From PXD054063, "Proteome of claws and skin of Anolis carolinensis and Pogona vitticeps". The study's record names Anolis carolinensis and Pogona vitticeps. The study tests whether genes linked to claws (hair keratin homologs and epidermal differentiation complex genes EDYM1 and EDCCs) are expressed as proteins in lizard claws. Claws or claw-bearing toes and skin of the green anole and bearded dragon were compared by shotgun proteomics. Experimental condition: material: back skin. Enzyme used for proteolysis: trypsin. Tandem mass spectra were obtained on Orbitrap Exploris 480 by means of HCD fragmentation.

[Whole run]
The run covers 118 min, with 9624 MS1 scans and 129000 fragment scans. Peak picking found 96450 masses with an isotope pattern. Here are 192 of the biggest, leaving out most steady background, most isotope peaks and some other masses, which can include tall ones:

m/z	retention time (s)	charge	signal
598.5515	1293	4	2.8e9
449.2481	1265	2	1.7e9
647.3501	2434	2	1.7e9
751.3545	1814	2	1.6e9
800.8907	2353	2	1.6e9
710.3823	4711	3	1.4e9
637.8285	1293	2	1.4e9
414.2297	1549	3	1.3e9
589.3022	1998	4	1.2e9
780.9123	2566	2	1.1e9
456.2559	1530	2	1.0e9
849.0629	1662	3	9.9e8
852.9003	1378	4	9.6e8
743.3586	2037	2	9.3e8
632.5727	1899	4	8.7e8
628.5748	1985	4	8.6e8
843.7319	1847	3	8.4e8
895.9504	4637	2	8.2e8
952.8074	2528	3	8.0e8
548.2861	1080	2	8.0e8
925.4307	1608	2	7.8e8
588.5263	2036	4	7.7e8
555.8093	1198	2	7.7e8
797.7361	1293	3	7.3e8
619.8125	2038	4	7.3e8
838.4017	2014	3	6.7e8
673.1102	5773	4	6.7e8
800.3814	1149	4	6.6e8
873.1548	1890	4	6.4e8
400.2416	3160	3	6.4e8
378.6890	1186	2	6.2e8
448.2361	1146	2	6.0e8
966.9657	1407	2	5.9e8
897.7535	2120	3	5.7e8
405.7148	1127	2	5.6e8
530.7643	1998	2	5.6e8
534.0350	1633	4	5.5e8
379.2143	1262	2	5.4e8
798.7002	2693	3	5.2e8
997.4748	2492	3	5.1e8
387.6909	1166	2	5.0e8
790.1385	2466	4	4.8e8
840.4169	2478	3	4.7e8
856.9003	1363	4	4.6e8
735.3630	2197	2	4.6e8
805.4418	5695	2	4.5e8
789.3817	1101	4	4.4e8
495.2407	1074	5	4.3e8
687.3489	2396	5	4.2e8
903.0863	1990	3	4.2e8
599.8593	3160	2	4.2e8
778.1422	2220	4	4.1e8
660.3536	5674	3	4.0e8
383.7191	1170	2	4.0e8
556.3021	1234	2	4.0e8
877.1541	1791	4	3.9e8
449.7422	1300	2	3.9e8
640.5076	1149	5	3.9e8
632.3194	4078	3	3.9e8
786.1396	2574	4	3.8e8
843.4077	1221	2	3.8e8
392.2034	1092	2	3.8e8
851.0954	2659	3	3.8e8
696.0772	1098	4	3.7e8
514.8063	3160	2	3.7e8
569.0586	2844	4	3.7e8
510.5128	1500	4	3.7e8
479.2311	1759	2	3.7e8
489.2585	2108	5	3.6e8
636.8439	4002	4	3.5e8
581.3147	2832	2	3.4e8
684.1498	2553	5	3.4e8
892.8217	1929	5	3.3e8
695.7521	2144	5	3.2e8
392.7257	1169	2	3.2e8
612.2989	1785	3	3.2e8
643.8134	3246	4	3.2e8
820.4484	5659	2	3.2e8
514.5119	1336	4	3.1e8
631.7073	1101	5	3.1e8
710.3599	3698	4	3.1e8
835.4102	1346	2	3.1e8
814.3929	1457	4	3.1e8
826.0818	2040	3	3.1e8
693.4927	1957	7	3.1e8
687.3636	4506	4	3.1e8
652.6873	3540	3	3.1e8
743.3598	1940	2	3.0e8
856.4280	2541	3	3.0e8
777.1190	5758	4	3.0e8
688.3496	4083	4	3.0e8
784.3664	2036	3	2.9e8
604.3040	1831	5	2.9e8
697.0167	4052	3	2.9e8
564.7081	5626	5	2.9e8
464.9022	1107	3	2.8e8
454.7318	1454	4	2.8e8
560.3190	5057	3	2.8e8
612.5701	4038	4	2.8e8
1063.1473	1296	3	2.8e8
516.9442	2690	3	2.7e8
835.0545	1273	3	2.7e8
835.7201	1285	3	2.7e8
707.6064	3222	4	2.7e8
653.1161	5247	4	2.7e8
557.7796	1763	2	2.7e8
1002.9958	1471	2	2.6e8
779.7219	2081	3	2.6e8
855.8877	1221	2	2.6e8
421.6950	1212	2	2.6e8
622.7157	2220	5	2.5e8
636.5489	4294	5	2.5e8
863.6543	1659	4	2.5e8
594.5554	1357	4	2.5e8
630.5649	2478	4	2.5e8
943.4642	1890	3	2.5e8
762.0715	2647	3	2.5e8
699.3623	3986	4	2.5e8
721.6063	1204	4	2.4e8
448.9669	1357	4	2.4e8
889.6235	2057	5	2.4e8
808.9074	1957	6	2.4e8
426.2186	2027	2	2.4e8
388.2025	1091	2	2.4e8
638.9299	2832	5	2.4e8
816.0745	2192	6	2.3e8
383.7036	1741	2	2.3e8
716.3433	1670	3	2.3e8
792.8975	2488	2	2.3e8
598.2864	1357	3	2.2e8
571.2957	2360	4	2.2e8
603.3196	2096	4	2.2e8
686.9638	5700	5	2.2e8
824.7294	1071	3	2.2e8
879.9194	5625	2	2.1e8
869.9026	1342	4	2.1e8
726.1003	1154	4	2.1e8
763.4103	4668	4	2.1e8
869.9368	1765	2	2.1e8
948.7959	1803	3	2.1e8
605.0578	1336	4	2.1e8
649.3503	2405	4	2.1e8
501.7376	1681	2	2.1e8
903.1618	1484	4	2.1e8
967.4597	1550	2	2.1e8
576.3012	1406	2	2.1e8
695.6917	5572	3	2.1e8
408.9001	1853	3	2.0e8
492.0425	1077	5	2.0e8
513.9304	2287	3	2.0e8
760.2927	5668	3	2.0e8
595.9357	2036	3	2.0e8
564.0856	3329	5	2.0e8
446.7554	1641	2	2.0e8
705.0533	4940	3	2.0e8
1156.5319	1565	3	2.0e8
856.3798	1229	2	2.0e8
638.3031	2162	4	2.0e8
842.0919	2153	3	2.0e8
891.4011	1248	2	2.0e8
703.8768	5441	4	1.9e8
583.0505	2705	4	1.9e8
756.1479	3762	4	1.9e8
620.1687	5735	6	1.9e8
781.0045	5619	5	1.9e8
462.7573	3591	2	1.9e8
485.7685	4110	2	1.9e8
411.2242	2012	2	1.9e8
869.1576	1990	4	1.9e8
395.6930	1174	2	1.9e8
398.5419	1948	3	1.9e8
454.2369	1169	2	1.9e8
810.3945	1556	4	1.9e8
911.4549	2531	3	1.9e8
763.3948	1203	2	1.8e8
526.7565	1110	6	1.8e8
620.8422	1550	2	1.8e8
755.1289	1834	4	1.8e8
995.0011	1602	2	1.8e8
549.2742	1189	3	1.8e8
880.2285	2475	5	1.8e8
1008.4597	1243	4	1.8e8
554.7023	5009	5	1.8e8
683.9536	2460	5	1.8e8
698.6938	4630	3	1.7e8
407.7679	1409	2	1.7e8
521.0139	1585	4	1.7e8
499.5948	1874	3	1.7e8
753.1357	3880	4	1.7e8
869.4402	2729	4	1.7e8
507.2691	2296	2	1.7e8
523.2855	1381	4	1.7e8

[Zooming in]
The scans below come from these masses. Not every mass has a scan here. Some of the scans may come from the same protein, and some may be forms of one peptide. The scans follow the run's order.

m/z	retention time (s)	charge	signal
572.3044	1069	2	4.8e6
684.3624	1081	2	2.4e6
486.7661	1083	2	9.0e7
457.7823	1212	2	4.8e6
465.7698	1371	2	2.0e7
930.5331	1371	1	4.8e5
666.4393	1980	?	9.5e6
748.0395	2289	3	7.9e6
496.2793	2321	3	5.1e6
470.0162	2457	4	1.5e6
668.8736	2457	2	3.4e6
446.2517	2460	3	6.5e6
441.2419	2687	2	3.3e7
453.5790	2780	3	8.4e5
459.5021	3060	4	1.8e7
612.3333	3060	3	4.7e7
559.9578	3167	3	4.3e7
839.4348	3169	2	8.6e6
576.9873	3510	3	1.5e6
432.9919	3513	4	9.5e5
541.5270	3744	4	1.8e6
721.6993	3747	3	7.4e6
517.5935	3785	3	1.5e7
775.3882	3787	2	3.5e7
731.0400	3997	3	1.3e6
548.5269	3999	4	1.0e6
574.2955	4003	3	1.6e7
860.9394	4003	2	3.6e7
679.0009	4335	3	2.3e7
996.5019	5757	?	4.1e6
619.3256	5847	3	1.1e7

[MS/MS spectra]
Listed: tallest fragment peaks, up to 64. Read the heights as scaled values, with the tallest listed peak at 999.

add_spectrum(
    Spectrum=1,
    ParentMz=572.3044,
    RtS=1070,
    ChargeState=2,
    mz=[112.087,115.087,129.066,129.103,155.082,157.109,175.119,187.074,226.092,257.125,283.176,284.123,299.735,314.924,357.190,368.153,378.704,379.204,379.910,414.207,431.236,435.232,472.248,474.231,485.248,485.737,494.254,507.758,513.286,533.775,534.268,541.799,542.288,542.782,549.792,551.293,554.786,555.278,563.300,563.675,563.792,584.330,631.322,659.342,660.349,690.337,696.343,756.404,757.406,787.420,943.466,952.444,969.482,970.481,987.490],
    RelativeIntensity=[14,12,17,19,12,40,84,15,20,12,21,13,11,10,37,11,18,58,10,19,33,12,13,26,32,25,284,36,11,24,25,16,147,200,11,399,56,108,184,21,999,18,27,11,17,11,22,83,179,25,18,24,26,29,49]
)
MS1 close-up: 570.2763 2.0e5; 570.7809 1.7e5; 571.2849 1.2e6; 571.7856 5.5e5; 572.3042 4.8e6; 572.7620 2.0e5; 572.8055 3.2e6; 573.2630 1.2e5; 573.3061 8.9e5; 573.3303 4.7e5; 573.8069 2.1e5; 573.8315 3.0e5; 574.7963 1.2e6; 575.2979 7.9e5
ID: RAERAEQQR
Estimated probability: 95%
Assignments:
m/z 175.119: y1
m/z 431.236: y3
m/z 631.322: y5
m/z 787.420: y6
m/z 987.490: y8
m/z 494.254: y8 2+
m/z 357.190: b3
m/z 513.286: b4
m/z 584.330: b5
m/z 969.482: b8
m/z 485.248: b8 2+
m/z 157.109: y1-H2O
m/z 414.207: y3-NH3
m/z 970.481: y8-NH3
m/z 485.737: y8-NH3 2+
m/z 696.343: b6-NH3
m/z 563.300: precursor-H2O 2+
m/z 563.792: precursor-NH3 2+
m/z 257.125: QQ internal
m/z 112.087: immonium R-NH3

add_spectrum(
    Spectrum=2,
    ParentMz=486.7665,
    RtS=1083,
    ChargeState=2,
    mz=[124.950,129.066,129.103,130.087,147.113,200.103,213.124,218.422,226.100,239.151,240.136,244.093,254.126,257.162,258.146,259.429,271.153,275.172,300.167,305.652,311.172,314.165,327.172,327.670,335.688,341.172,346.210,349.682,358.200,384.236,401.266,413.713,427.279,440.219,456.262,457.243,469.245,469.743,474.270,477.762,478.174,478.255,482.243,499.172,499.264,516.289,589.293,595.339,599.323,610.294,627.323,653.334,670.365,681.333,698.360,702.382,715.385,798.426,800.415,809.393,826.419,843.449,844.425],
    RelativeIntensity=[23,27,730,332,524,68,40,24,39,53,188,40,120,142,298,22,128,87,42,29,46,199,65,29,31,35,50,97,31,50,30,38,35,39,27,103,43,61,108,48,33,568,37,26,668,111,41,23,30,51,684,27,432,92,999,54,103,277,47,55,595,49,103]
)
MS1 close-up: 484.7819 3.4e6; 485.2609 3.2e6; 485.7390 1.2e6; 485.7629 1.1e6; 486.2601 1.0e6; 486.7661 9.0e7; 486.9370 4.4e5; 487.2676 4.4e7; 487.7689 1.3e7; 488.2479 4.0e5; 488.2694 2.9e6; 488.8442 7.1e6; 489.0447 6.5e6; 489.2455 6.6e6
ID: NRIDQAQK
Estimated probability: 99%
Assignments:
m/z 147.113: y1
m/z 275.172: y2
m/z 346.210: y3
m/z 474.270: y4
m/z 589.293: y5
m/z 702.382: y6
m/z 271.153: b2
m/z 384.236: b3
m/z 499.264: b4
m/z 627.323: b5
m/z 314.165: b5 2+
m/z 698.360: b6
m/z 349.682: b6 2+
m/z 826.419: b7
m/z 413.713: b7 2+
m/z 129.103: y1-H2O
m/z 130.087: y1-NH3
m/z 257.162: y2-H2O
m/z 258.146: y2-NH3
m/z 456.262: y4-H2O
m/z 457.243: y4-NH3
m/z 254.126: b2-NH3
m/z 482.243: b4-NH3
m/z 610.294: b5-NH3
m/z 305.652: b5-NH3 2+
m/z 681.333: b6-NH3
m/z 341.172: b6-NH3 2+
m/z 809.393: b7-NH3
m/z 670.365: a6
m/z 798.426: a7
m/z 477.762: precursor-H2O 2+
m/z 478.255: precursor-NH3 2+
m/z 200.103: QA internal
m/z 244.093: DQ internal

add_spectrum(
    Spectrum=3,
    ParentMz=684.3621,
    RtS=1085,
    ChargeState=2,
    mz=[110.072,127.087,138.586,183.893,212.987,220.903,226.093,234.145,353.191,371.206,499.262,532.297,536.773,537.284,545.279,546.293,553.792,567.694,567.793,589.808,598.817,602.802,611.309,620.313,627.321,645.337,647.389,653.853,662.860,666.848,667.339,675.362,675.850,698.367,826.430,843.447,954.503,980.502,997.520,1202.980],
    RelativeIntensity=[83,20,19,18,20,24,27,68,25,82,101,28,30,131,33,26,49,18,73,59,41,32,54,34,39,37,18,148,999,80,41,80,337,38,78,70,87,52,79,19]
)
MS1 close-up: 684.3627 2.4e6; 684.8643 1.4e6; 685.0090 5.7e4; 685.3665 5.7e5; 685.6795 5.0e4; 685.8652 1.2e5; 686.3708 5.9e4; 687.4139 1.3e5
Compared with scan 2, the neutral mass is about 395.19 Da heavier. Shared peaks include scan 2's b4, b5, b6 and b7. Shifted by that mass, divided by the ion's charge: that scan's b7 2+ to 611.309 (b10 2+ here).
ID: NRIDQAQK(+43.01)HSK
Estimated probability: 90%
Assignments:
m/z 234.145: y2
m/z 371.206: y3
m/z 499.262: b4
m/z 627.321: b5
m/z 698.367: b6
m/z 826.430: b7
m/z 997.520: b8
m/z 567.793: b9 2+
m/z 611.309: b10 2+
m/z 353.191: y3-H2O
m/z 980.502: b8-NH3
m/z 602.802: b10-NH3 2+
m/z 675.362: precursor-H2O 2+
m/z 675.850: precursor-NH3 2+
m/z 110.072: immonium H

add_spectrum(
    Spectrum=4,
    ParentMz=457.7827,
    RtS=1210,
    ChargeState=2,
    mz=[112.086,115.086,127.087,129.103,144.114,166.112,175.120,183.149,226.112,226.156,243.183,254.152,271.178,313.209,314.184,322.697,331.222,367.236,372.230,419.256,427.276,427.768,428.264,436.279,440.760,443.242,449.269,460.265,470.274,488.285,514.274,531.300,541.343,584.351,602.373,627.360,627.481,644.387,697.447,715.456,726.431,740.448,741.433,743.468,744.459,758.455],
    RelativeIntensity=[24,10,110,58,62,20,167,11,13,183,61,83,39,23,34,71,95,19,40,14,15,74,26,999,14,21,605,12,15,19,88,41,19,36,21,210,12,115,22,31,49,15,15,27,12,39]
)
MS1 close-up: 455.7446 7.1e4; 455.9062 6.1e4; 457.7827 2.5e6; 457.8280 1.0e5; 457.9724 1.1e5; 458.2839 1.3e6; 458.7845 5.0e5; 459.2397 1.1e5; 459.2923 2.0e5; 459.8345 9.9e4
ID: (+43.01)-KVLAERR
Estimated probability: 60%
Also possible: K(+43.01)VLAERR - 30%
The site of the modification is ambiguous.
Assignments under the best match:
m/z 175.120: y1
m/z 331.222: y2
m/z 460.265: y3
m/z 531.300: y4
m/z 644.387: y5
m/z 322.697: y5 2+
m/z 372.230: y6 2+
m/z 271.178: b2
m/z 740.448: b6
m/z 313.209: y2-H2O
m/z 443.242: y3-NH3
m/z 514.274: y4-NH3
m/z 627.360: y5-NH3
m/z 314.184: y5-NH3 2+
m/z 726.431: y6-NH3
m/z 254.152: b2-NH3
m/z 367.236: b3-NH3
m/z 144.114: a1
m/z 243.183: a2
m/z 449.269: precursor-NH3 2+
m/z 470.274: LAER internal
m/z 112.086: immonium R-NH3

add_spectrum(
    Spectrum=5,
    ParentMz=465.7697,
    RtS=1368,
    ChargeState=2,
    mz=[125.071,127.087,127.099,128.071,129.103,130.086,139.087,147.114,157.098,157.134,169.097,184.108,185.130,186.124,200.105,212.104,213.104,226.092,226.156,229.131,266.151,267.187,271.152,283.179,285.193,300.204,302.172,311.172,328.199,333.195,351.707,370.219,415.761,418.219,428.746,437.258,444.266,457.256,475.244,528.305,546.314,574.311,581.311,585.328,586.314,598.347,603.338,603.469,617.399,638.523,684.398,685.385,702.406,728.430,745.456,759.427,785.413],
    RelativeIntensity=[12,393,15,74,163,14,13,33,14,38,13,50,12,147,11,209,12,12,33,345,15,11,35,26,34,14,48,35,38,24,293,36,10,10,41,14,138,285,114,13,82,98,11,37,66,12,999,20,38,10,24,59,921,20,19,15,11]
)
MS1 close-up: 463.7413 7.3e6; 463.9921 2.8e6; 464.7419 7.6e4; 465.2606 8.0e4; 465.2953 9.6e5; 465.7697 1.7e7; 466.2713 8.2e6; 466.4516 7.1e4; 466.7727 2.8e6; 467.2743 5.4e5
ID: GK(+43.01)VGGRWK
Estimated probability: 85%
Also possible: anything else - 15%
Assignments:
m/z 147.114: y1
m/z 333.195: y2
m/z 546.314: y4
m/z 603.338: y5
m/z 302.172: y5 2+
m/z 702.406: y6
m/z 351.707: y6 2+
m/z 437.258: y7 2+
m/z 229.131: b2
m/z 328.199: b3
m/z 598.347: b6
m/z 129.103: y1-H2O
m/z 130.086: y1-NH3
m/z 528.305: y4-H2O
m/z 586.314: y5-NH3
m/z 685.385: y6-NH3
m/z 428.746: y7-NH3 2+
m/z 212.104: b2-NH3
m/z 311.172: b3-NH3
m/z 184.108: b4-H2O 2+
m/z 581.311: b6-NH3
m/z 300.204: a3
m/z 457.256: precursor-NH3 2+
m/z 157.098: VG internal
m/z 271.152: GGR internal
m/z 370.219: VGGR internal

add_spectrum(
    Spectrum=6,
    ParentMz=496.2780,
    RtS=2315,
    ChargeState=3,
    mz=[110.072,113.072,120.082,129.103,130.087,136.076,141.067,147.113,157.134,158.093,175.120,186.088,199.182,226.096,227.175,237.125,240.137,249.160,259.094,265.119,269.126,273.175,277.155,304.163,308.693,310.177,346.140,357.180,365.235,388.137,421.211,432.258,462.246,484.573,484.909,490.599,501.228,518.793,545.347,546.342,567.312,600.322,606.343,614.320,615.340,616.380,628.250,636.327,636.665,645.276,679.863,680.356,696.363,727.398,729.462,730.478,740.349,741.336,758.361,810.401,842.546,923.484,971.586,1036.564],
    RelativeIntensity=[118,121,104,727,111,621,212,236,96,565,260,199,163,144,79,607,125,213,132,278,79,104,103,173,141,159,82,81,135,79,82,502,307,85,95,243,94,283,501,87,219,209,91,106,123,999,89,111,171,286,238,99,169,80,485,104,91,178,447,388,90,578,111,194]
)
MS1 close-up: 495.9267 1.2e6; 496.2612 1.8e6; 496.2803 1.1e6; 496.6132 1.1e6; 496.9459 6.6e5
ID: KEEEELLALKER
Estimated probability: 99%
Assignments:
m/z 175.120: y1
m/z 304.163: y2
m/z 432.258: y3
m/z 545.347: y4
m/z 273.175: y4 2+
m/z 616.380: y5
m/z 308.693: y5 2+
m/z 729.462: y6
m/z 365.235: y6 2+
m/z 842.546: y7
m/z 971.586: y8
m/z 615.340: y10 2+
m/z 679.863: y11 2+
m/z 645.276: b5
m/z 758.361: b6
m/z 158.093: y1-NH3
m/z 606.343: y10-H2O 2+
m/z 240.137: b2-H2O
m/z 628.250: b5-NH3
m/z 740.349: b6-H2O
m/z 741.336: b6-NH3
m/z 490.599: precursor-NH3 3+
m/z 199.182: LL-CO internal
m/z 227.175: LL internal
m/z 259.094: EE internal
m/z 388.137: EEE internal
Looks chimeric with: NATYILNEKEYK, 3+, precursor 495.93. Ions: y1 147.113, b2 186.088, y2 310.177, y4 567.312, y5 696.363, y6 810.401, y7 923.484, y8 1036.564

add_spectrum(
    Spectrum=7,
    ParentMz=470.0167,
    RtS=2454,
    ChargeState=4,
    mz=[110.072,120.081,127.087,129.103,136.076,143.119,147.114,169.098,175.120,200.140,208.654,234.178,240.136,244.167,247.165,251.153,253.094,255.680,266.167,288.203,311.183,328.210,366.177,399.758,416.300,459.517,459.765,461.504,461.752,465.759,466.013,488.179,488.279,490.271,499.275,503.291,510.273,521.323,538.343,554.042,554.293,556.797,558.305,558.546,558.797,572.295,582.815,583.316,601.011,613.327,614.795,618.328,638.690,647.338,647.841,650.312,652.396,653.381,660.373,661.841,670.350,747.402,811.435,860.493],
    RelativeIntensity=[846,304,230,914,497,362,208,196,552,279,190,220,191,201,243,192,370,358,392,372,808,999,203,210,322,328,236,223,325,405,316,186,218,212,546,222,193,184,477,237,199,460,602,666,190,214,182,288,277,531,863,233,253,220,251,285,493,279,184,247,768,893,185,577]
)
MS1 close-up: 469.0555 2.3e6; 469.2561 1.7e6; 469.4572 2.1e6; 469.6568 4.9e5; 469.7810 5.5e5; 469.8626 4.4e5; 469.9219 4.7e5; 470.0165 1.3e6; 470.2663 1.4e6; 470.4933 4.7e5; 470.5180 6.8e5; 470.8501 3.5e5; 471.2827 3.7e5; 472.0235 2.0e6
ID: RK(+43.01)PLNIDHLSEDKLR
Estimated probability: 80%
Also possible: (+43.01)-RKPLNIDHLSEDKLR - 10%
The site of the modification is ambiguous.
Assignments under the best match:
m/z 175.120: y1
m/z 288.203: y2
m/z 416.300: y3
m/z 208.654: y3 2+
m/z 266.167: y4 2+
m/z 660.373: y5
m/z 747.402: y6
m/z 860.493: y7
m/z 499.275: y8 2+
m/z 556.797: y9 2+
m/z 613.327: y10 2+
m/z 670.350: y11 2+
m/z 328.210: b2
m/z 538.343: b4
m/z 652.396: b5
m/z 200.140: y3-NH3 2+
m/z 490.271: y8-H2O 2+
m/z 661.841: y11-NH3 2+
m/z 311.183: b2-NH3
m/z 521.323: b4-NH3
m/z 465.759: precursor-NH3 4+
m/z 251.153: HL internal
m/z 253.094: DH internal
m/z 366.177: IDH internal
m/z 110.072: immonium H
m/z 466.013: precursor-NH3 4+ isotope

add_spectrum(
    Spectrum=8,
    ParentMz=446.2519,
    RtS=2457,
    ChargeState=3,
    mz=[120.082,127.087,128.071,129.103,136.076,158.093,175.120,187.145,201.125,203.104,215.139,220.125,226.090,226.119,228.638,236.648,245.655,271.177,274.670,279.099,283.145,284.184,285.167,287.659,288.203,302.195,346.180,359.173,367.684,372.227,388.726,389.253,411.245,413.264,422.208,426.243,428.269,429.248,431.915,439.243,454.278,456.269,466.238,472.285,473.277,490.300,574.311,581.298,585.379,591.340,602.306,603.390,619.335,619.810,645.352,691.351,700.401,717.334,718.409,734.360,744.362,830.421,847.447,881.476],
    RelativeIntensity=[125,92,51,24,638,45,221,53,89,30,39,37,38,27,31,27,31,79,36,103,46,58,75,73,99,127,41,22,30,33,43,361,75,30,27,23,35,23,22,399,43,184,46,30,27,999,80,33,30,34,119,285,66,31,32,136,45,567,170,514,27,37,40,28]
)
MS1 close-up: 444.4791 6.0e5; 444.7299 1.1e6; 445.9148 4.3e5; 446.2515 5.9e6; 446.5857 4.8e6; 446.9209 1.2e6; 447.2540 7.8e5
ID: RQK(+43.01)YDITTLR
Estimated probability: 85%
Also possible: anything else - 15%
Assignments:
m/z 175.120: y1
m/z 288.203: y2
m/z 389.253: y3
m/z 490.300: y4
m/z 245.655: y4 2+
m/z 603.390: y5
m/z 302.195: y5 2+
m/z 718.409: y6
m/z 881.476: y7
m/z 285.167: b2
m/z 456.269: b3
m/z 228.638: b3 2+
m/z 619.335: b4
m/z 734.360: b5
m/z 367.684: b5 2+
m/z 847.447: b6
m/z 158.093: y1-NH3
m/z 271.177: y2-NH3
m/z 372.227: y3-NH3
m/z 472.285: y4-H2O
m/z 473.277: y4-NH3
m/z 236.648: y4-H2O 2+
m/z 585.379: y5-H2O
m/z 700.401: y6-H2O
m/z 439.243: b3-NH3
m/z 220.125: b3-NH3 2+
m/z 602.306: b4-NH3
m/z 717.334: b5-NH3
m/z 359.173: b5-NH3 2+
m/z 830.421: b6-NH3
m/z 466.238: b7-NH3 2+
m/z 428.269: a3
m/z 591.340: a4
m/z 187.145: IT-CO internal
m/z 203.104: TT internal
m/z 215.139: IT internal
m/z 279.099: YD internal
m/z 136.076: immonium Y

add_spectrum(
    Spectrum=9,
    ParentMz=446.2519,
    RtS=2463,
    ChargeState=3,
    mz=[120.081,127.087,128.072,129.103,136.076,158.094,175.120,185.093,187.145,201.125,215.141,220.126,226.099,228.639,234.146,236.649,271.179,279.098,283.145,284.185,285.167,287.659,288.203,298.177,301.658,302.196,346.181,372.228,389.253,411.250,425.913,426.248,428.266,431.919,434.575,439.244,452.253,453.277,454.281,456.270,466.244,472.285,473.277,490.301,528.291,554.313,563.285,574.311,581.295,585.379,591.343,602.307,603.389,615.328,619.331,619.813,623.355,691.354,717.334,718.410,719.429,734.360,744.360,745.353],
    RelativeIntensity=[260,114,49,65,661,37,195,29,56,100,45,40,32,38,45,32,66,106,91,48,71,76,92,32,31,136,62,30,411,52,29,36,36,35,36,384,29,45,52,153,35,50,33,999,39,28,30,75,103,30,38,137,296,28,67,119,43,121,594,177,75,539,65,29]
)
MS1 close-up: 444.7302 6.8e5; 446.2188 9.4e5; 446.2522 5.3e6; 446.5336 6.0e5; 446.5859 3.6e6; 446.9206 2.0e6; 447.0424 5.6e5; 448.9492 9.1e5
Same precursor as scan 8 and at about the same time. Recurring here: that scan's b5, y1, y2, y3, y4, y5, y5 2+ and y6.
ID: RQK(+43.01)YDITTLR
Estimated probability: 90%
Assignments:
m/z 175.120: y1
m/z 288.203: y2
m/z 389.253: y3
m/z 490.301: y4
m/z 603.389: y5
m/z 302.196: y5 2+
m/z 718.410: y6
m/z 285.167: b2
m/z 456.270: b3
m/z 228.639: b3 2+
m/z 619.331: b4
m/z 734.360: b5
m/z 158.094: y1-NH3
m/z 271.179: y2-NH3
m/z 372.228: y3-NH3
m/z 472.285: y4-H2O
m/z 473.277: y4-NH3
m/z 236.649: y4-H2O 2+
m/z 585.379: y5-H2O
m/z 439.244: b3-NH3
m/z 220.126: b3-NH3 2+
m/z 602.307: b4-NH3
m/z 301.658: b4-NH3 2+
m/z 717.334: b5-NH3
m/z 466.244: b7-NH3 2+
m/z 591.343: a4
m/z 187.145: IT-CO internal
m/z 215.141: IT internal
m/z 279.098: YD internal
m/z 563.285: K(+43.01)YDI internal
m/z 136.076: immonium Y

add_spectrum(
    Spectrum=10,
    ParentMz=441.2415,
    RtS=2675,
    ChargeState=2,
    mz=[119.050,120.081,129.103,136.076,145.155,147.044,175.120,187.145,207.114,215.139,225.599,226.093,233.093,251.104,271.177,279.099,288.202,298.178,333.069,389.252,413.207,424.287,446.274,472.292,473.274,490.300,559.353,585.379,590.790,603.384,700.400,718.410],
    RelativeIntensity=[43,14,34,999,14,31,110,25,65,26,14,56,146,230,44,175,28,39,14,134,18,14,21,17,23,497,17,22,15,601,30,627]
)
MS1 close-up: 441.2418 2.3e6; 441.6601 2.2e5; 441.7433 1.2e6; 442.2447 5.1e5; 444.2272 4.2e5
Compared with scan 8, the neutral mass is about 455.27 Da lighter. Shared peaks include scan 8's y1, y2, y3, y4, y5 and y6. Moved by the same mass: that scan's b5 to 279.099 (b2 here).
ID: YDITTLR
Estimated probability: 99%
Assignments:
m/z 175.120: y1
m/z 288.202: y2
m/z 389.252: y3
m/z 490.300: y4
m/z 603.384: y5
m/z 718.410: y6
m/z 279.099: b2
m/z 271.177: y2-NH3
m/z 472.292: y4-H2O
m/z 473.274: y4-NH3
m/z 585.379: y5-H2O
m/z 700.400: y6-H2O
m/z 251.104: a2
m/z 187.145: IT-CO internal
m/z 215.139: IT internal
m/z 136.076: immonium Y

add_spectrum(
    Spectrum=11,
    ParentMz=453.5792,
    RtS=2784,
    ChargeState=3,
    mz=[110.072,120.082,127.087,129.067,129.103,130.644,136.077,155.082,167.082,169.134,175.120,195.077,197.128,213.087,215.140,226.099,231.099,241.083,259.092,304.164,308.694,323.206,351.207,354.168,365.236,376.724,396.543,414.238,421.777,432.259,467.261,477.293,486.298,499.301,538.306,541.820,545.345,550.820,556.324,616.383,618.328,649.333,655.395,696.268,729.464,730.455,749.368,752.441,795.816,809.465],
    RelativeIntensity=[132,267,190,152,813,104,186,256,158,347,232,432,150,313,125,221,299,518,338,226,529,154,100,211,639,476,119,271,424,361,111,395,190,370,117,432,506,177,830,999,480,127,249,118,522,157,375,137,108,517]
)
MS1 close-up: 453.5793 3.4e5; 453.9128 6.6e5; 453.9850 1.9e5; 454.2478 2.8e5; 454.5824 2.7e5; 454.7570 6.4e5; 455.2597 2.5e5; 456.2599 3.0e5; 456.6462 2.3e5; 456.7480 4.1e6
Relative to scan 6, this peptide measures about 128.10 Da lighter. Shared peaks include that scan's y1, y2, y3, y4, y5, y5 2+, y6 and y6 2+.
ID: EEEELLALKER
Estimated probability: 99%
Assignments:
m/z 175.120: y1
m/z 304.164: y2
m/z 432.259: y3
m/z 545.345: y4
m/z 616.383: y5
m/z 308.694: y5 2+
m/z 729.464: y6
m/z 365.236: y6 2+
m/z 421.777: y7 2+
m/z 486.298: y8 2+
m/z 550.820: y9 2+
m/z 259.092: b2
m/z 414.238: y3-H2O
m/z 477.293: y8-H2O 2+
m/z 541.820: y9-H2O 2+
m/z 241.083: b2-H2O
m/z 231.099: a2

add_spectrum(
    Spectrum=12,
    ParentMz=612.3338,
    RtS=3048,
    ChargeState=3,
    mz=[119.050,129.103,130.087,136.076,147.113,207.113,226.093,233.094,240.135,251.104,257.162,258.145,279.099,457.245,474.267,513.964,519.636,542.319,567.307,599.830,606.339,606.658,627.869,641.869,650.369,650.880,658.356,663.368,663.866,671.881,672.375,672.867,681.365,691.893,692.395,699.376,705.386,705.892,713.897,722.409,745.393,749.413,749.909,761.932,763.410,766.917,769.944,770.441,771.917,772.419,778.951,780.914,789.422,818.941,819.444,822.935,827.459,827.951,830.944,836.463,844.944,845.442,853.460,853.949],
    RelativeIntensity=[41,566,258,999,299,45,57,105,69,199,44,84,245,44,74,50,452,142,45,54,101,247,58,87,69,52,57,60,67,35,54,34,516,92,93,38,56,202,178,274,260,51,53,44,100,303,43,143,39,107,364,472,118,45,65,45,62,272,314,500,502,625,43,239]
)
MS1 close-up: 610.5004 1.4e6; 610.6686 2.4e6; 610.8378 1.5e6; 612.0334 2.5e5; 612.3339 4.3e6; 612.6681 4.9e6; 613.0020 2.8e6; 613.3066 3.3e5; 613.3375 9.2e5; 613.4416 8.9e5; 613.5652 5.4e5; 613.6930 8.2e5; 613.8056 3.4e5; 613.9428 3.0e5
Relative to scan 2, the neutral mass is about 862.46 Da heavier. Recurring here: that scan's y1 and y4. Shifted by that mass, divided by the ion's charge: that scan's b5 2+ to 745.393 (b12 2+ here), b6 2+ to 780.914 (b13 2+ here), b7 2+ to 844.944 (b14 2+ here).
ID: YDITTLRNRIDQAQK
Estimated probability: 99%
Assignments:
m/z 147.113: y1
m/z 474.267: y4
m/z 671.881: y11 2+
m/z 722.409: y12 2+
m/z 778.951: y13 2+
m/z 519.636: y13 3+
m/z 836.463: y14 2+
m/z 279.099: b2
m/z 567.307: b9 2+
m/z 681.365: b11 2+
m/z 745.393: b12 2+
m/z 780.914: b13 2+
m/z 844.944: b14 2+
m/z 129.103: y1-H2O
m/z 130.087: y1-NH3
m/z 257.162: y2-H2O
m/z 258.145: y2-NH3
m/z 457.245: y4-NH3
m/z 663.368: y11-NH3 2+
m/z 713.897: y12-NH3 2+
m/z 769.944: y13-H2O 2+
m/z 770.441: y13-NH3 2+
m/z 827.459: y14-H2O 2+
m/z 827.951: y14-NH3 2+
m/z 771.917: b13-H2O 2+
m/z 251.104: a2
m/z 606.658: precursor-NH3 3+
m/z 136.076: immonium Y
m/z 663.866: y11-NH3 2+ isotope
m/z 845.442: b14 2+ isotope

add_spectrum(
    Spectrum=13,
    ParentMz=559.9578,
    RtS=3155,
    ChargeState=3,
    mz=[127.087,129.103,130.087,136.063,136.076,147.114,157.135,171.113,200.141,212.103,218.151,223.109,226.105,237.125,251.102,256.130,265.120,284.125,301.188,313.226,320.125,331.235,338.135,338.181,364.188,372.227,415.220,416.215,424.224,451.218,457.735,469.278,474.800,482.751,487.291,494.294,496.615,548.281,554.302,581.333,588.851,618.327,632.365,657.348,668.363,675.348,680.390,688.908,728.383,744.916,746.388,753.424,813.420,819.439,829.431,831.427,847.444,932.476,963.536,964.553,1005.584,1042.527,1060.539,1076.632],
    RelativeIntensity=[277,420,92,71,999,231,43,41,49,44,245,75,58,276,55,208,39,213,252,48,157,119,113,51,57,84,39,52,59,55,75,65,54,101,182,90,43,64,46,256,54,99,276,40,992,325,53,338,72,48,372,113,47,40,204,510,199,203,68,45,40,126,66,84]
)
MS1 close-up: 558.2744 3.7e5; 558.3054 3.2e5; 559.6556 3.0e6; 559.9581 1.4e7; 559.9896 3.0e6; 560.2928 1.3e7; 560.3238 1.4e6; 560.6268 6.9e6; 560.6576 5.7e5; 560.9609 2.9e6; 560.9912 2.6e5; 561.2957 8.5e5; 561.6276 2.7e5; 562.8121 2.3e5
ID: KALSSMGATYSSYLAK
Estimated probability: 99%
Assignments:
m/z 147.114: y1
m/z 218.151: y2
m/z 331.235: y3
m/z 494.294: y4
m/z 581.333: y5
m/z 668.363: y6
m/z 831.427: y7
m/z 416.215: y7 2+
m/z 932.476: y8
m/z 1060.539: y10
m/z 200.141: b2
m/z 313.226: b3
m/z 487.291: b5
m/z 618.327: b6
m/z 675.348: b7
m/z 338.181: b7 2+
m/z 746.388: b8
m/z 847.444: b9
m/z 424.224: b9 2+
m/z 129.103: y1-H2O
m/z 130.087: y1-NH3
m/z 813.420: y7-H2O
m/z 457.735: y8-H2O 2+
m/z 1042.527: y10-H2O
m/z 469.278: b5-H2O
m/z 657.348: b7-H2O
m/z 728.383: b8-H2O
m/z 829.431: b9-H2O
m/z 415.220: b9-H2O 2+
m/z 819.439: a9
m/z 223.109: YS-CO internal
m/z 237.125: TY-CO internal
m/z 251.102: YS internal
m/z 265.120: TY internal
m/z 320.125: YSS-H2O internal
m/z 338.135: YSS internal
m/z 364.188: SYL internal
m/z 451.218: SSYL internal
m/z 136.076: immonium Y

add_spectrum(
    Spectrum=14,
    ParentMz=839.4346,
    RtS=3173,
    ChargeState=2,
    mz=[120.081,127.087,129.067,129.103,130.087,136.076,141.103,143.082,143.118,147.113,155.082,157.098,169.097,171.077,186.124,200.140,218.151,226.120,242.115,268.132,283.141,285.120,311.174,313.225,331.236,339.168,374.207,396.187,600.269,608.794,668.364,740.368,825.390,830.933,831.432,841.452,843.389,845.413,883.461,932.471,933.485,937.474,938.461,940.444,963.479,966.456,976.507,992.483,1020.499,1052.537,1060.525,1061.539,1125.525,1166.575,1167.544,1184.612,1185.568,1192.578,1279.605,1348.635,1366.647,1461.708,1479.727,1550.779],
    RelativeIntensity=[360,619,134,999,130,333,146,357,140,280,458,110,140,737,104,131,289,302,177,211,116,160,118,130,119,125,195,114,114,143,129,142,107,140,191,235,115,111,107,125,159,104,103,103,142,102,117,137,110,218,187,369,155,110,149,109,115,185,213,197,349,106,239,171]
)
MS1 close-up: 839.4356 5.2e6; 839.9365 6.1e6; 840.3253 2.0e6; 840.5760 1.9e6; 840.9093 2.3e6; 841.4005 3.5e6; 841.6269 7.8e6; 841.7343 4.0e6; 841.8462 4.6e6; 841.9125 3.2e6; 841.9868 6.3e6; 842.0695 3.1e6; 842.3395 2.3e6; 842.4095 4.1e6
The same neutral mass as scan 13, in a different charge state and at about the same time. Recurring here: that scan's b2, b3, y1, y2, y3, y6, y7 and y8.
ID: KALSSMGATYSSYLAK
Estimated probability: 99%
Assignments:
m/z 147.113: y1
m/z 218.151: y2
m/z 331.236: y3
m/z 668.364: y6
m/z 831.432: y7
m/z 932.471: y8
m/z 200.140: b2
m/z 313.225: b3
m/z 129.103: y1-H2O
m/z 130.087: y1-NH3
m/z 1461.708: y14-NH3
m/z 992.483: b10-H2O
m/z 1167.544: b12-NH3
m/z 136.076: immonium Y

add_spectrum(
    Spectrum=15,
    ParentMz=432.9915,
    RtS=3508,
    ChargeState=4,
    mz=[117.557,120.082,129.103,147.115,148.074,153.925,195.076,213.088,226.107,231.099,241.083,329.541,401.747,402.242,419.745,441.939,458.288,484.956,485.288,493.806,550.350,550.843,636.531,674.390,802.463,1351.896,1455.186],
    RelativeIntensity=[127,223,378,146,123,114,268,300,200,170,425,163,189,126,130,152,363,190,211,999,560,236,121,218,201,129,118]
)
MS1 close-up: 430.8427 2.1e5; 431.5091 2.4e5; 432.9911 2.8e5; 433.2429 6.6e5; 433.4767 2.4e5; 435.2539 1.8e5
Compared with scan 11, the neutral mass is about 370.22 Da heavier. Moved by the same mass, divided by the ion's charge: that scan's y2 to 674.390 (y5 here), y5 2+ to 493.806 (y8 2+ here), y6 2+ to 550.350 (y9 2+ here).
ID: EEEELLALKERIEK
Estimated probability: 90%
Assignments:
m/z 147.115: y1
m/z 674.390: y5
m/z 401.747: y6 2+
m/z 458.288: y7 2+
m/z 493.806: y8 2+
m/z 329.541: y8 3+
m/z 550.350: y9 2+
m/z 129.103: y1-H2O
m/z 485.288: y8-NH3 2+
m/z 241.083: b2-H2O
m/z 231.099: a2

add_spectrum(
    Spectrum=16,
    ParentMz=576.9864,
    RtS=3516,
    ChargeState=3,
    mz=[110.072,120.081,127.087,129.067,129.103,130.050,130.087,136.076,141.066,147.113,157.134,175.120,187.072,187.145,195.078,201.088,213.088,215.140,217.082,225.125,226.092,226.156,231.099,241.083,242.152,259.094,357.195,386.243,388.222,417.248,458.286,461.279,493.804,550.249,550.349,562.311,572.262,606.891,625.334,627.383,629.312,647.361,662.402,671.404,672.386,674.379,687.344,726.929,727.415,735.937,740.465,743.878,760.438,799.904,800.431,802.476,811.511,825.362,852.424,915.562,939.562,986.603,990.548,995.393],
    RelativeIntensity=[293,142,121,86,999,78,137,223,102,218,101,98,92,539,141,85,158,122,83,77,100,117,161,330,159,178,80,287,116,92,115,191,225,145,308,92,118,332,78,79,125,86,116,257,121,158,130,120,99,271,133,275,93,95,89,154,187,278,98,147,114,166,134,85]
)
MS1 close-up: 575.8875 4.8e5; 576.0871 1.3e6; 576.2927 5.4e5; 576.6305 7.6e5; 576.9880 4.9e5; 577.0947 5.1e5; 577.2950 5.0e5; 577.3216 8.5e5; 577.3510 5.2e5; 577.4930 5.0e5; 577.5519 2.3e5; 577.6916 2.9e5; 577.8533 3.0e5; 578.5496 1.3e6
The same neutral mass as scan 15, in a different charge state and at about the same time. Shared peaks include scan 15's y1, y5, y7 2+, y8 2+ and y9 2+.
ID: EEEELLALKERIEK
Estimated probability: 99%
Assignments:
m/z 147.113: y1
m/z 674.379: y5
m/z 802.476: y6
m/z 915.562: y7
m/z 458.286: y7 2+
m/z 986.603: y8
m/z 493.804: y8 2+
m/z 550.349: y9 2+
m/z 606.891: y10 2+
m/z 671.404: y11 2+
m/z 735.937: y12 2+
m/z 259.094: b2
m/z 129.103: y1-H2O
m/z 130.087: y1-NH3
m/z 662.402: y11-H2O 2+
m/z 726.929: y12-H2O 2+
m/z 727.415: y12-NH3 2+
m/z 241.083: b2-H2O
m/z 231.099: a2
Looks chimeric with: EGYDLRADAIPIQAAK, 3+, precursor 577.64. Ions: b2 187.072, y4 417.248, y6 627.383, y7 740.465, y8 811.511

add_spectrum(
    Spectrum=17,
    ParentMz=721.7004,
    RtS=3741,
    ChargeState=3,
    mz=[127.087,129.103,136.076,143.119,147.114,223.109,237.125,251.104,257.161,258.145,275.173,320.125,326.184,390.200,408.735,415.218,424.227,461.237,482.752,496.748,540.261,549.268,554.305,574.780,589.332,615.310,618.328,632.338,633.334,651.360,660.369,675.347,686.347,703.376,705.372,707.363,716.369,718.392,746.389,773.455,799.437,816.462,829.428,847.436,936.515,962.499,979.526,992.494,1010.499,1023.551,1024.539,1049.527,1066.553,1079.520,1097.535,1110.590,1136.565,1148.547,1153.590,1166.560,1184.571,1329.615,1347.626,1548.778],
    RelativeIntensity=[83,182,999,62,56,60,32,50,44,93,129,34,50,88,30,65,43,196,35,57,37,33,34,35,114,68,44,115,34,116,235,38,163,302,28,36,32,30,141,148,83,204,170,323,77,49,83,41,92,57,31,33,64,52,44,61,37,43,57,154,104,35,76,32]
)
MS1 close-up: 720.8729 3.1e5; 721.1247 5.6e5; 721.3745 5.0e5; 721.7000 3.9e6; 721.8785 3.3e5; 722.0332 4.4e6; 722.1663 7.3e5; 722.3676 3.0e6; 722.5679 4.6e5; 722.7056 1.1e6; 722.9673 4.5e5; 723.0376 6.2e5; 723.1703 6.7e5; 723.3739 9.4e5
Against scan 14, the neutral mass is about 485.22 Da heavier. The peaks in common include scan 14's y1. Moved by the same mass: that scan's y2 to 703.376 (y6 here), y3 to 816.462 (y7 here), y6 to 1153.590 (y10 here).
ID: KALSSMGATYSSYLAK(+43.01)ADQK
Estimated probability: 90%
Assignments:
m/z 147.114: y1
m/z 275.173: y2
m/z 390.200: y3
m/z 461.237: y4
m/z 632.338: y5
m/z 703.376: y6
m/z 816.462: y7
m/z 408.735: y7 2+
m/z 979.526: y8
m/z 1066.553: y9
m/z 1153.590: y10
m/z 618.328: b6
m/z 675.347: b7
m/z 746.389: b8
m/z 847.436: b9
m/z 424.227: b9 2+
m/z 1010.499: b10
m/z 1097.535: b11
m/z 549.268: b11 2+
m/z 1184.571: b12
m/z 1347.626: b13
m/z 129.103: y1-H2O
m/z 257.161: y2-H2O
m/z 258.145: y2-NH3
m/z 615.310: y5-NH3
m/z 686.347: y6-NH3
m/z 799.437: y7-NH3
m/z 962.499: y8-NH3
m/z 1049.527: y9-NH3
m/z 1136.565: y10-NH3
m/z 829.428: b9-H2O
m/z 415.218: b9-H2O 2+
m/z 992.494: b10-H2O
m/z 496.748: b10-H2O 2+
m/z 1079.520: b11-H2O
m/z 540.261: b11-H2O 2+
m/z 1166.560: b12-H2O
m/z 1329.615: b13-H2O
m/z 718.392: a8
m/z 223.109: YS-CO internal
m/z 251.104: YS internal
m/z 136.076: immonium Y

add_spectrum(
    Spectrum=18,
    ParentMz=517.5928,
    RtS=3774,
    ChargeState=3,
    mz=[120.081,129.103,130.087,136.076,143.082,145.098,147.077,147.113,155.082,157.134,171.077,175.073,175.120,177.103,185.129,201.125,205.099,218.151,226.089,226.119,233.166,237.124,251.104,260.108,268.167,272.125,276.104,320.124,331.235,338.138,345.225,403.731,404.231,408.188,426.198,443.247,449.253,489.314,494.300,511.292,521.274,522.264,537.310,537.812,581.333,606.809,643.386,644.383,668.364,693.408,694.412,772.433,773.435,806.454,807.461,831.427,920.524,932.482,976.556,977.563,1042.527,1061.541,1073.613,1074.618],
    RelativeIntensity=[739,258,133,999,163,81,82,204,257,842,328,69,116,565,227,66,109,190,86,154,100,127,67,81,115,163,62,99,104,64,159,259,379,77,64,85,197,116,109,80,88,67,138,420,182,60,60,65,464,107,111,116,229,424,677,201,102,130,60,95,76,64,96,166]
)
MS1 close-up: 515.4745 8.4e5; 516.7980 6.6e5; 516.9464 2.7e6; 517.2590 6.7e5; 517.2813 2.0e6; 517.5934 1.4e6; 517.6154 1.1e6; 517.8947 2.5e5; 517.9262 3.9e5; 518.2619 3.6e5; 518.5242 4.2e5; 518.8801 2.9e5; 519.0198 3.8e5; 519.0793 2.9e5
ID: ALSSMGATYSSYLAK at M+1
Estimated probability: 99%
Assignments:
m/z 147.113: y1
m/z 218.151: y2
m/z 331.235: y3
m/z 494.300: y4
m/z 581.333: y5
m/z 668.364: y6
m/z 831.427: y7
m/z 932.482: y8
m/z 185.129: b2
m/z 129.103: y1-H2O
m/z 130.087: y1-NH3
m/z 201.125: y2-NH3
m/z 1042.527: y10-H2O
m/z 157.134: a2
m/z 260.108: MGA internal
m/z 276.104: SMG internal
m/z 320.124: YSS-H2O internal
m/z 338.138: YSS internal
m/z 136.076: immonium Y

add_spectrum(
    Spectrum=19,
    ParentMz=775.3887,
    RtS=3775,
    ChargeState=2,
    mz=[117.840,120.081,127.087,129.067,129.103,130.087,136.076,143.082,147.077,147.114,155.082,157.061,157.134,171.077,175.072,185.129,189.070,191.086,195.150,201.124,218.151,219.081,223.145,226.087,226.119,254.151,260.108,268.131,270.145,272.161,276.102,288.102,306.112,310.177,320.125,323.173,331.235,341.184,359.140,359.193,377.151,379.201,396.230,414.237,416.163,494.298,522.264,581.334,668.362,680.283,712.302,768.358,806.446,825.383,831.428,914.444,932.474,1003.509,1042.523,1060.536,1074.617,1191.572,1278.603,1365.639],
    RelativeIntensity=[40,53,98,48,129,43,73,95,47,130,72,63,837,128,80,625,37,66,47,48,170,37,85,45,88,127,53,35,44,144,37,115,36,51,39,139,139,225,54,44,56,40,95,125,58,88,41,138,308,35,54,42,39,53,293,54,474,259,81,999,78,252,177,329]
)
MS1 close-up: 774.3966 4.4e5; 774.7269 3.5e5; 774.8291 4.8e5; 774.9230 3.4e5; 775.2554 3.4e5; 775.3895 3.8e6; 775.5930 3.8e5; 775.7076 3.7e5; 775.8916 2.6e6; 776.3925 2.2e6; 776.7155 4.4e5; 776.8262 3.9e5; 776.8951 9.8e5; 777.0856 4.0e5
Compared with scan 13, this peptide measures about 128.09 Da lighter. The peaks in common include scan 13's y2, y3, y4, y5, y6, y7, y8 and y10. Moved by the same mass: that scan's b5 to 359.193 (b4 here).
ID: ALSSMGATYSSYLAK
Estimated probability: 99%
Assignments:
m/z 147.114: y1
m/z 218.151: y2
m/z 331.235: y3
m/z 494.298: y4
m/z 581.334: y5
m/z 668.362: y6
m/z 831.428: y7
m/z 932.474: y8
m/z 1003.509: y9
m/z 1060.536: y10
m/z 1191.572: y11
m/z 1278.603: y12
m/z 1365.639: y13
m/z 185.129: b2
m/z 272.161: b3
m/z 359.193: b4
m/z 129.103: y1-H2O
m/z 130.087: y1-NH3
m/z 201.124: y2-NH3
m/z 1042.523: y10-H2O
m/z 254.151: b3-H2O
m/z 341.184: b4-H2O
m/z 157.134: a2
m/z 129.067: GA internal
m/z 147.077: SS-CO internal
m/z 157.061: SS-H2O internal
m/z 175.072: SS internal
m/z 189.070: MG internal
m/z 191.086: SM-CO internal
m/z 219.081: SM internal
m/z 260.108: MGA internal
m/z 276.102: SMG internal
m/z 288.102: SSM-H2O internal
m/z 306.112: SSM internal
m/z 136.076: immonium Y

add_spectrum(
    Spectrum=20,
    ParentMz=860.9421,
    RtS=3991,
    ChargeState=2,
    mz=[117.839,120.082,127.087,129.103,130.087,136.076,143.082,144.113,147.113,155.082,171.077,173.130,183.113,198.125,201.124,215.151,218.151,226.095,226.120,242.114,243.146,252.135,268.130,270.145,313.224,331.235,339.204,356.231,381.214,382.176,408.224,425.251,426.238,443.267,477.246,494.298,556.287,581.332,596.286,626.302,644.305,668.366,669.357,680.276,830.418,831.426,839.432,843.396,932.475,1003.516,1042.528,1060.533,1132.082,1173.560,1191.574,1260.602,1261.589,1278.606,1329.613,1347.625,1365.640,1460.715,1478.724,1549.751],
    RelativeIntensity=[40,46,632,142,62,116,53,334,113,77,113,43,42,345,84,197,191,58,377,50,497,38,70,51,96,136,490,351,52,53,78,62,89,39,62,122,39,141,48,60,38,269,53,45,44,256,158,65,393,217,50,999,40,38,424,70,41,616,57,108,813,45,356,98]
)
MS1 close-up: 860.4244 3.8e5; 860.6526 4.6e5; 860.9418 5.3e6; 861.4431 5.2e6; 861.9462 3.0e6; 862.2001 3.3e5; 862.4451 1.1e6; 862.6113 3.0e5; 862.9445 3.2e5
Compared with scan 14, the neutral mass is about 43.01 Da heavier. The peaks in common include scan 14's y1, y2, y3, y6, y7 and y8. Shifted by that mass: scan 14's b3 to 356.231.
ID: K(+43.01)ALSSMGATYSSYLAK
Estimated probability: 90%
Assignments:
m/z 147.113: y1
m/z 218.151: y2
m/z 331.235: y3
m/z 494.298: y4
m/z 581.332: y5
m/z 668.366: y6
m/z 831.426: y7
m/z 932.475: y8
m/z 1003.516: y9
m/z 1060.533: y10
m/z 1191.574: y11
m/z 596.286: y11 2+
m/z 1278.606: y12
m/z 1365.640: y13
m/z 1478.724: y14
m/z 1549.751: y15
m/z 243.146: b2
m/z 356.231: b3
m/z 443.267: b4
m/z 129.103: y1-H2O
m/z 130.087: y1-NH3
m/z 201.124: y2-NH3
m/z 313.224: y3-H2O
m/z 1042.528: y10-H2O
m/z 1173.560: y11-H2O
m/z 1260.602: y12-H2O
m/z 1261.589: y12-NH3
m/z 1347.625: y13-H2O
m/z 1460.715: y14-H2O
m/z 226.120: b2-NH3
m/z 339.204: b3-NH3
m/z 425.251: b4-H2O
m/z 426.238: b4-NH3
m/z 644.305: b6-NH3
m/z 144.113: a1
m/z 215.151: a2
m/z 136.076: immonium Y

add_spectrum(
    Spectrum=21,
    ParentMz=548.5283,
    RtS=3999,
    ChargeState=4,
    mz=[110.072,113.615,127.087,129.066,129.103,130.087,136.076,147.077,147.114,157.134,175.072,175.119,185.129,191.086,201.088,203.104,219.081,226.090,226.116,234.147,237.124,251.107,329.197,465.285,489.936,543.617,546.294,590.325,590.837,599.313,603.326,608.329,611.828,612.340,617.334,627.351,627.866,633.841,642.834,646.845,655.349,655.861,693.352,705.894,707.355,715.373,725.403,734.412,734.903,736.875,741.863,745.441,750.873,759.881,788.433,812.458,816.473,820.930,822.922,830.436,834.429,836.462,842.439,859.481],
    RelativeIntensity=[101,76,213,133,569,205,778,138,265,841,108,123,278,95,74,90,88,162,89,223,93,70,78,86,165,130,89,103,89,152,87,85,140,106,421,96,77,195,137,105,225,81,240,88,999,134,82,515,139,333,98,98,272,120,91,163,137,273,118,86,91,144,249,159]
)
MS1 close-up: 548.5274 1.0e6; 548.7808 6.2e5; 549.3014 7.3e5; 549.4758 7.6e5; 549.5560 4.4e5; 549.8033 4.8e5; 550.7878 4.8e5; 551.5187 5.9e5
ID: ALSSMGATYSSYLAK(+43.01)ADQKR
Estimated probability: 45%
Also possible: anything else - 55%
Assignments:
m/z 175.119: y1
m/z 546.294: y4
m/z 617.334: y5
m/z 788.433: y6
m/z 859.481: y7
m/z 611.828: y10 2+
m/z 655.349: y11 2+
m/z 736.875: y12 2+
m/z 822.922: y14 2+
m/z 707.355: y19 3+
m/z 185.129: b2
m/z 842.439: y7-NH3
m/z 603.326: y10-NH3 2+
m/z 646.845: y11-NH3 2+
m/z 157.134: a2
m/z 129.066: GA internal
m/z 147.077: SS-CO internal
m/z 175.072: SS internal
m/z 191.086: SM-CO internal
m/z 219.081: SM internal
m/z 136.076: immonium Y

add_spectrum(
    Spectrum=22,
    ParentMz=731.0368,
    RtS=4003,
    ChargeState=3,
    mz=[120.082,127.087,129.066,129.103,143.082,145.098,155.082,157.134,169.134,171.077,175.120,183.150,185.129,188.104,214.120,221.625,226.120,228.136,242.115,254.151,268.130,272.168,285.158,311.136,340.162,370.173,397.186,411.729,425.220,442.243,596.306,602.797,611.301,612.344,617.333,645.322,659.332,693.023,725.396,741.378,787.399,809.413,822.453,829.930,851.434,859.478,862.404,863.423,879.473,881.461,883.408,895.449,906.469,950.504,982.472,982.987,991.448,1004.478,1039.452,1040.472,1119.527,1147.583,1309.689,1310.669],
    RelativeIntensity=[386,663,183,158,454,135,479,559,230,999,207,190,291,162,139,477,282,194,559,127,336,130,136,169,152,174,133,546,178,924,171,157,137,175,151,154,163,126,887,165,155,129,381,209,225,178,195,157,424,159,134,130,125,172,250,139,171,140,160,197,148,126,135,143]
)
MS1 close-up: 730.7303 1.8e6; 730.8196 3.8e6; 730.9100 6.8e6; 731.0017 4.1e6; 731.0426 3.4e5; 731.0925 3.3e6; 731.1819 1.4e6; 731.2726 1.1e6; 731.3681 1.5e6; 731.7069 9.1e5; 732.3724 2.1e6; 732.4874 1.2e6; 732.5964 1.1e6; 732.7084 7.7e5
ID: ALSSMGATYSSYLAK(+43.01)ADQKR
Estimated probability: 30%
Also possible: ALSSMGATYSSYLAKADQK(+43.01)R - 5%; anything else - 65%
The site of the modification is ambiguous.
Assignments under the best match:
m/z 175.120: y1
m/z 617.333: y5
m/z 859.478: y7
m/z 1309.689: y11
m/z 787.399: y13 2+
m/z 851.434: y15 2+
m/z 185.129: b2
m/z 254.151: b3-H2O
m/z 157.134: a2

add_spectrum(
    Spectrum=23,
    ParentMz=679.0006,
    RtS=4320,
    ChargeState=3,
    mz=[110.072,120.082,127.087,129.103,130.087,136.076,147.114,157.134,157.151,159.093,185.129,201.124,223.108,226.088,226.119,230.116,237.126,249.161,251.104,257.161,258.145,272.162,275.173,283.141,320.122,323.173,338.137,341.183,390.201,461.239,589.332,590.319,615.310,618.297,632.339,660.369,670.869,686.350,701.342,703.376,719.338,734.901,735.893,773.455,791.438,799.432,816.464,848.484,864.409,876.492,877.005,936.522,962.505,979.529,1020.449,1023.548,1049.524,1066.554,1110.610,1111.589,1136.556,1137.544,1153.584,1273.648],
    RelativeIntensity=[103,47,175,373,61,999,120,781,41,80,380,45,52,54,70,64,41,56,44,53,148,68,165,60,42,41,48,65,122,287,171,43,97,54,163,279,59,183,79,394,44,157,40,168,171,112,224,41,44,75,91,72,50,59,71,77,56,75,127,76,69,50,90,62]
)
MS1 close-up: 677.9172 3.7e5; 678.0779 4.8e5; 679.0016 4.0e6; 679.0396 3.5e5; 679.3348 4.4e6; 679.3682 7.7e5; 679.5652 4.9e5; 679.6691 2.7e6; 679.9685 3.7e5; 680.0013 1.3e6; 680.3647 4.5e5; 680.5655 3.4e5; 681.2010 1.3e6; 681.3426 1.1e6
Compared with scan 17, the neutral mass is about 128.10 Da lighter. Recurring here: that scan's y3, y4, y5, y6, y7, y8, y9 and y10. Shifted by that mass: that scan's b8 to 618.297 (b7 here), b9 to 719.338 (b8 here).
ID: ALSSMGATYSSYLAK(+43.01)ADQK
Estimated probability: 90%
Assignments:
m/z 147.114: y1
m/z 275.173: y2
m/z 390.201: y3
m/z 461.239: y4
m/z 632.339: y5
m/z 703.376: y6
m/z 816.464: y7
m/z 979.529: y8
m/z 1066.554: y9
m/z 1153.584: y10
m/z 185.129: b2
m/z 272.162: b3
m/z 618.297: b7
m/z 719.338: b8
m/z 129.103: y1-H2O
m/z 130.087: y1-NH3
m/z 257.161: y2-H2O
m/z 258.145: y2-NH3
m/z 615.310: y5-NH3
m/z 686.350: y6-NH3
m/z 799.432: y7-NH3
m/z 962.505: y8-NH3
m/z 1049.524: y9-NH3
m/z 1136.556: y10-NH3
m/z 341.183: b4-H2O
m/z 701.342: b8-H2O
m/z 157.134: a2
m/z 201.124: LS internal
m/z 223.108: YS-CO internal
m/z 230.116: GAT internal
m/z 251.104: YS internal
m/z 338.137: YSS internal
m/z 136.076: immonium Y

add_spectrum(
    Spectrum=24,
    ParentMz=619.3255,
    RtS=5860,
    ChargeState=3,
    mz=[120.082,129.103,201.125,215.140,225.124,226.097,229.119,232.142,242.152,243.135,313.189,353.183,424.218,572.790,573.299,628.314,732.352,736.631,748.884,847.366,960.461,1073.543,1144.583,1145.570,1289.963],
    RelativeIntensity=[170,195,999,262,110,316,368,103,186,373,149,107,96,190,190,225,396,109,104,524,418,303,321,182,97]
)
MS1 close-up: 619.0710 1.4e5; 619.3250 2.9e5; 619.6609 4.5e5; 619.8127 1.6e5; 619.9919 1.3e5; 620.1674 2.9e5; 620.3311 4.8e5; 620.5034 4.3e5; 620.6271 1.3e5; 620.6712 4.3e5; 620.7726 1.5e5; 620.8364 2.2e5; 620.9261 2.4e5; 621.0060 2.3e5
ID: DLIELQALIDSHFEGR
Estimated probability: 90%
Assignments:
m/z 232.142: y2
m/z 732.352: y6
m/z 847.366: y7
m/z 960.461: y8
m/z 1073.543: y9
m/z 1144.583: y10
m/z 572.790: y10 2+
m/z 229.119: b2
m/z 628.314: y11-NH3 2+
m/z 748.884: y13-H2O 2+
m/z 201.125: a2
m/z 215.140: IE-CO internal
m/z 225.124: IE-H2O internal
m/z 242.152: LQ internal
m/z 243.135: IE internal
m/z 313.189: LQA internal
m/z 120.082: immonium F

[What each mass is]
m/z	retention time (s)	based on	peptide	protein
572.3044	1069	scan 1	RAERAEQQR	TNNT3
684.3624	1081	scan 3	NRIDQAQK(+43.01)HSK	TNNT3
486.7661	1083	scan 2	NRIDQAQK	TNNT3
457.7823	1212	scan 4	(+43.01)-KVLAERR (site uncertain)	TNNT3
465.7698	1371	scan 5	GK(+43.01)VGGRWK	TNNT3
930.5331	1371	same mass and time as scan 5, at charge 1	GK(+43.01)VGGRWK	TNNT3
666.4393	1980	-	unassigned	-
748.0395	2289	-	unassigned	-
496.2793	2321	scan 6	KEEEELLALKER	TNNT3
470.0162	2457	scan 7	RK(+43.01)PLNIDHLSEDKLR (site uncertain)	TNNT3
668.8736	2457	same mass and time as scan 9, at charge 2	RQK(+43.01)YDITTLR	TNNT3
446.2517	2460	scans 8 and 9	RQK(+43.01)YDITTLR	TNNT3
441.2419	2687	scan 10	YDITTLR	TNNT3
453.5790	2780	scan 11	EEEELLALKER	TNNT3
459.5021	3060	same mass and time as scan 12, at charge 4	YDITTLRNRIDQAQK	TNNT3
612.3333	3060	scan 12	YDITTLRNRIDQAQK	TNNT3
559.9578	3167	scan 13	KALSSMGATYSSYLAK	TNNT3
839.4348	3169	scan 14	KALSSMGATYSSYLAK	TNNT3
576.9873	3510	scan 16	EEEELLALKERIEK	TNNT3
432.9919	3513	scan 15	EEEELLALKERIEK	TNNT3
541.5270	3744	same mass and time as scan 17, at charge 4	KALSSMGATYSSYLAK(+43.01)ADQK	TNNT3
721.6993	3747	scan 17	KALSSMGATYSSYLAK(+43.01)ADQK	TNNT3
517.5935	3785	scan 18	ALSSMGATYSSYLAK at M+1	TNNT3
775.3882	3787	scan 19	ALSSMGATYSSYLAK	TNNT3
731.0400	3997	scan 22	ALSSMGATYSSYLAK(+43.01)ADQKR (only a guess)	TNNT3, if the peptide is right
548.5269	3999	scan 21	ALSSMGATYSSYLAK(+43.01)ADQKR (only a guess)	TNNT3, if the peptide is right
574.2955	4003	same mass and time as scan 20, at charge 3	K(+43.01)ALSSMGATYSSYLAK	TNNT3
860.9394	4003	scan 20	K(+43.01)ALSSMGATYSSYLAK	TNNT3
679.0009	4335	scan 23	ALSSMGATYSSYLAK(+43.01)ADQK	TNNT3
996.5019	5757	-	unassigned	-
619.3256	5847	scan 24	DLIELQALIDSHFEGR	TNNT3

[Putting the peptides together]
- Scans 1, 2, 3, 4, 5, 6, 7, 8, 9, 10, 11, 12, 13, 14, 15, 16, 17, 18, 19, 20, 23 and 24: 17 peptides of Troponin T, fast skeletal muscle (TNNT3, A0ABM5FL80). These scans cover residues 50-65, 67-81, 83-91, 128-147, 160-180, 206-226 and 232-239 of its 239 residues. Scans 21 and 22 may belong here too.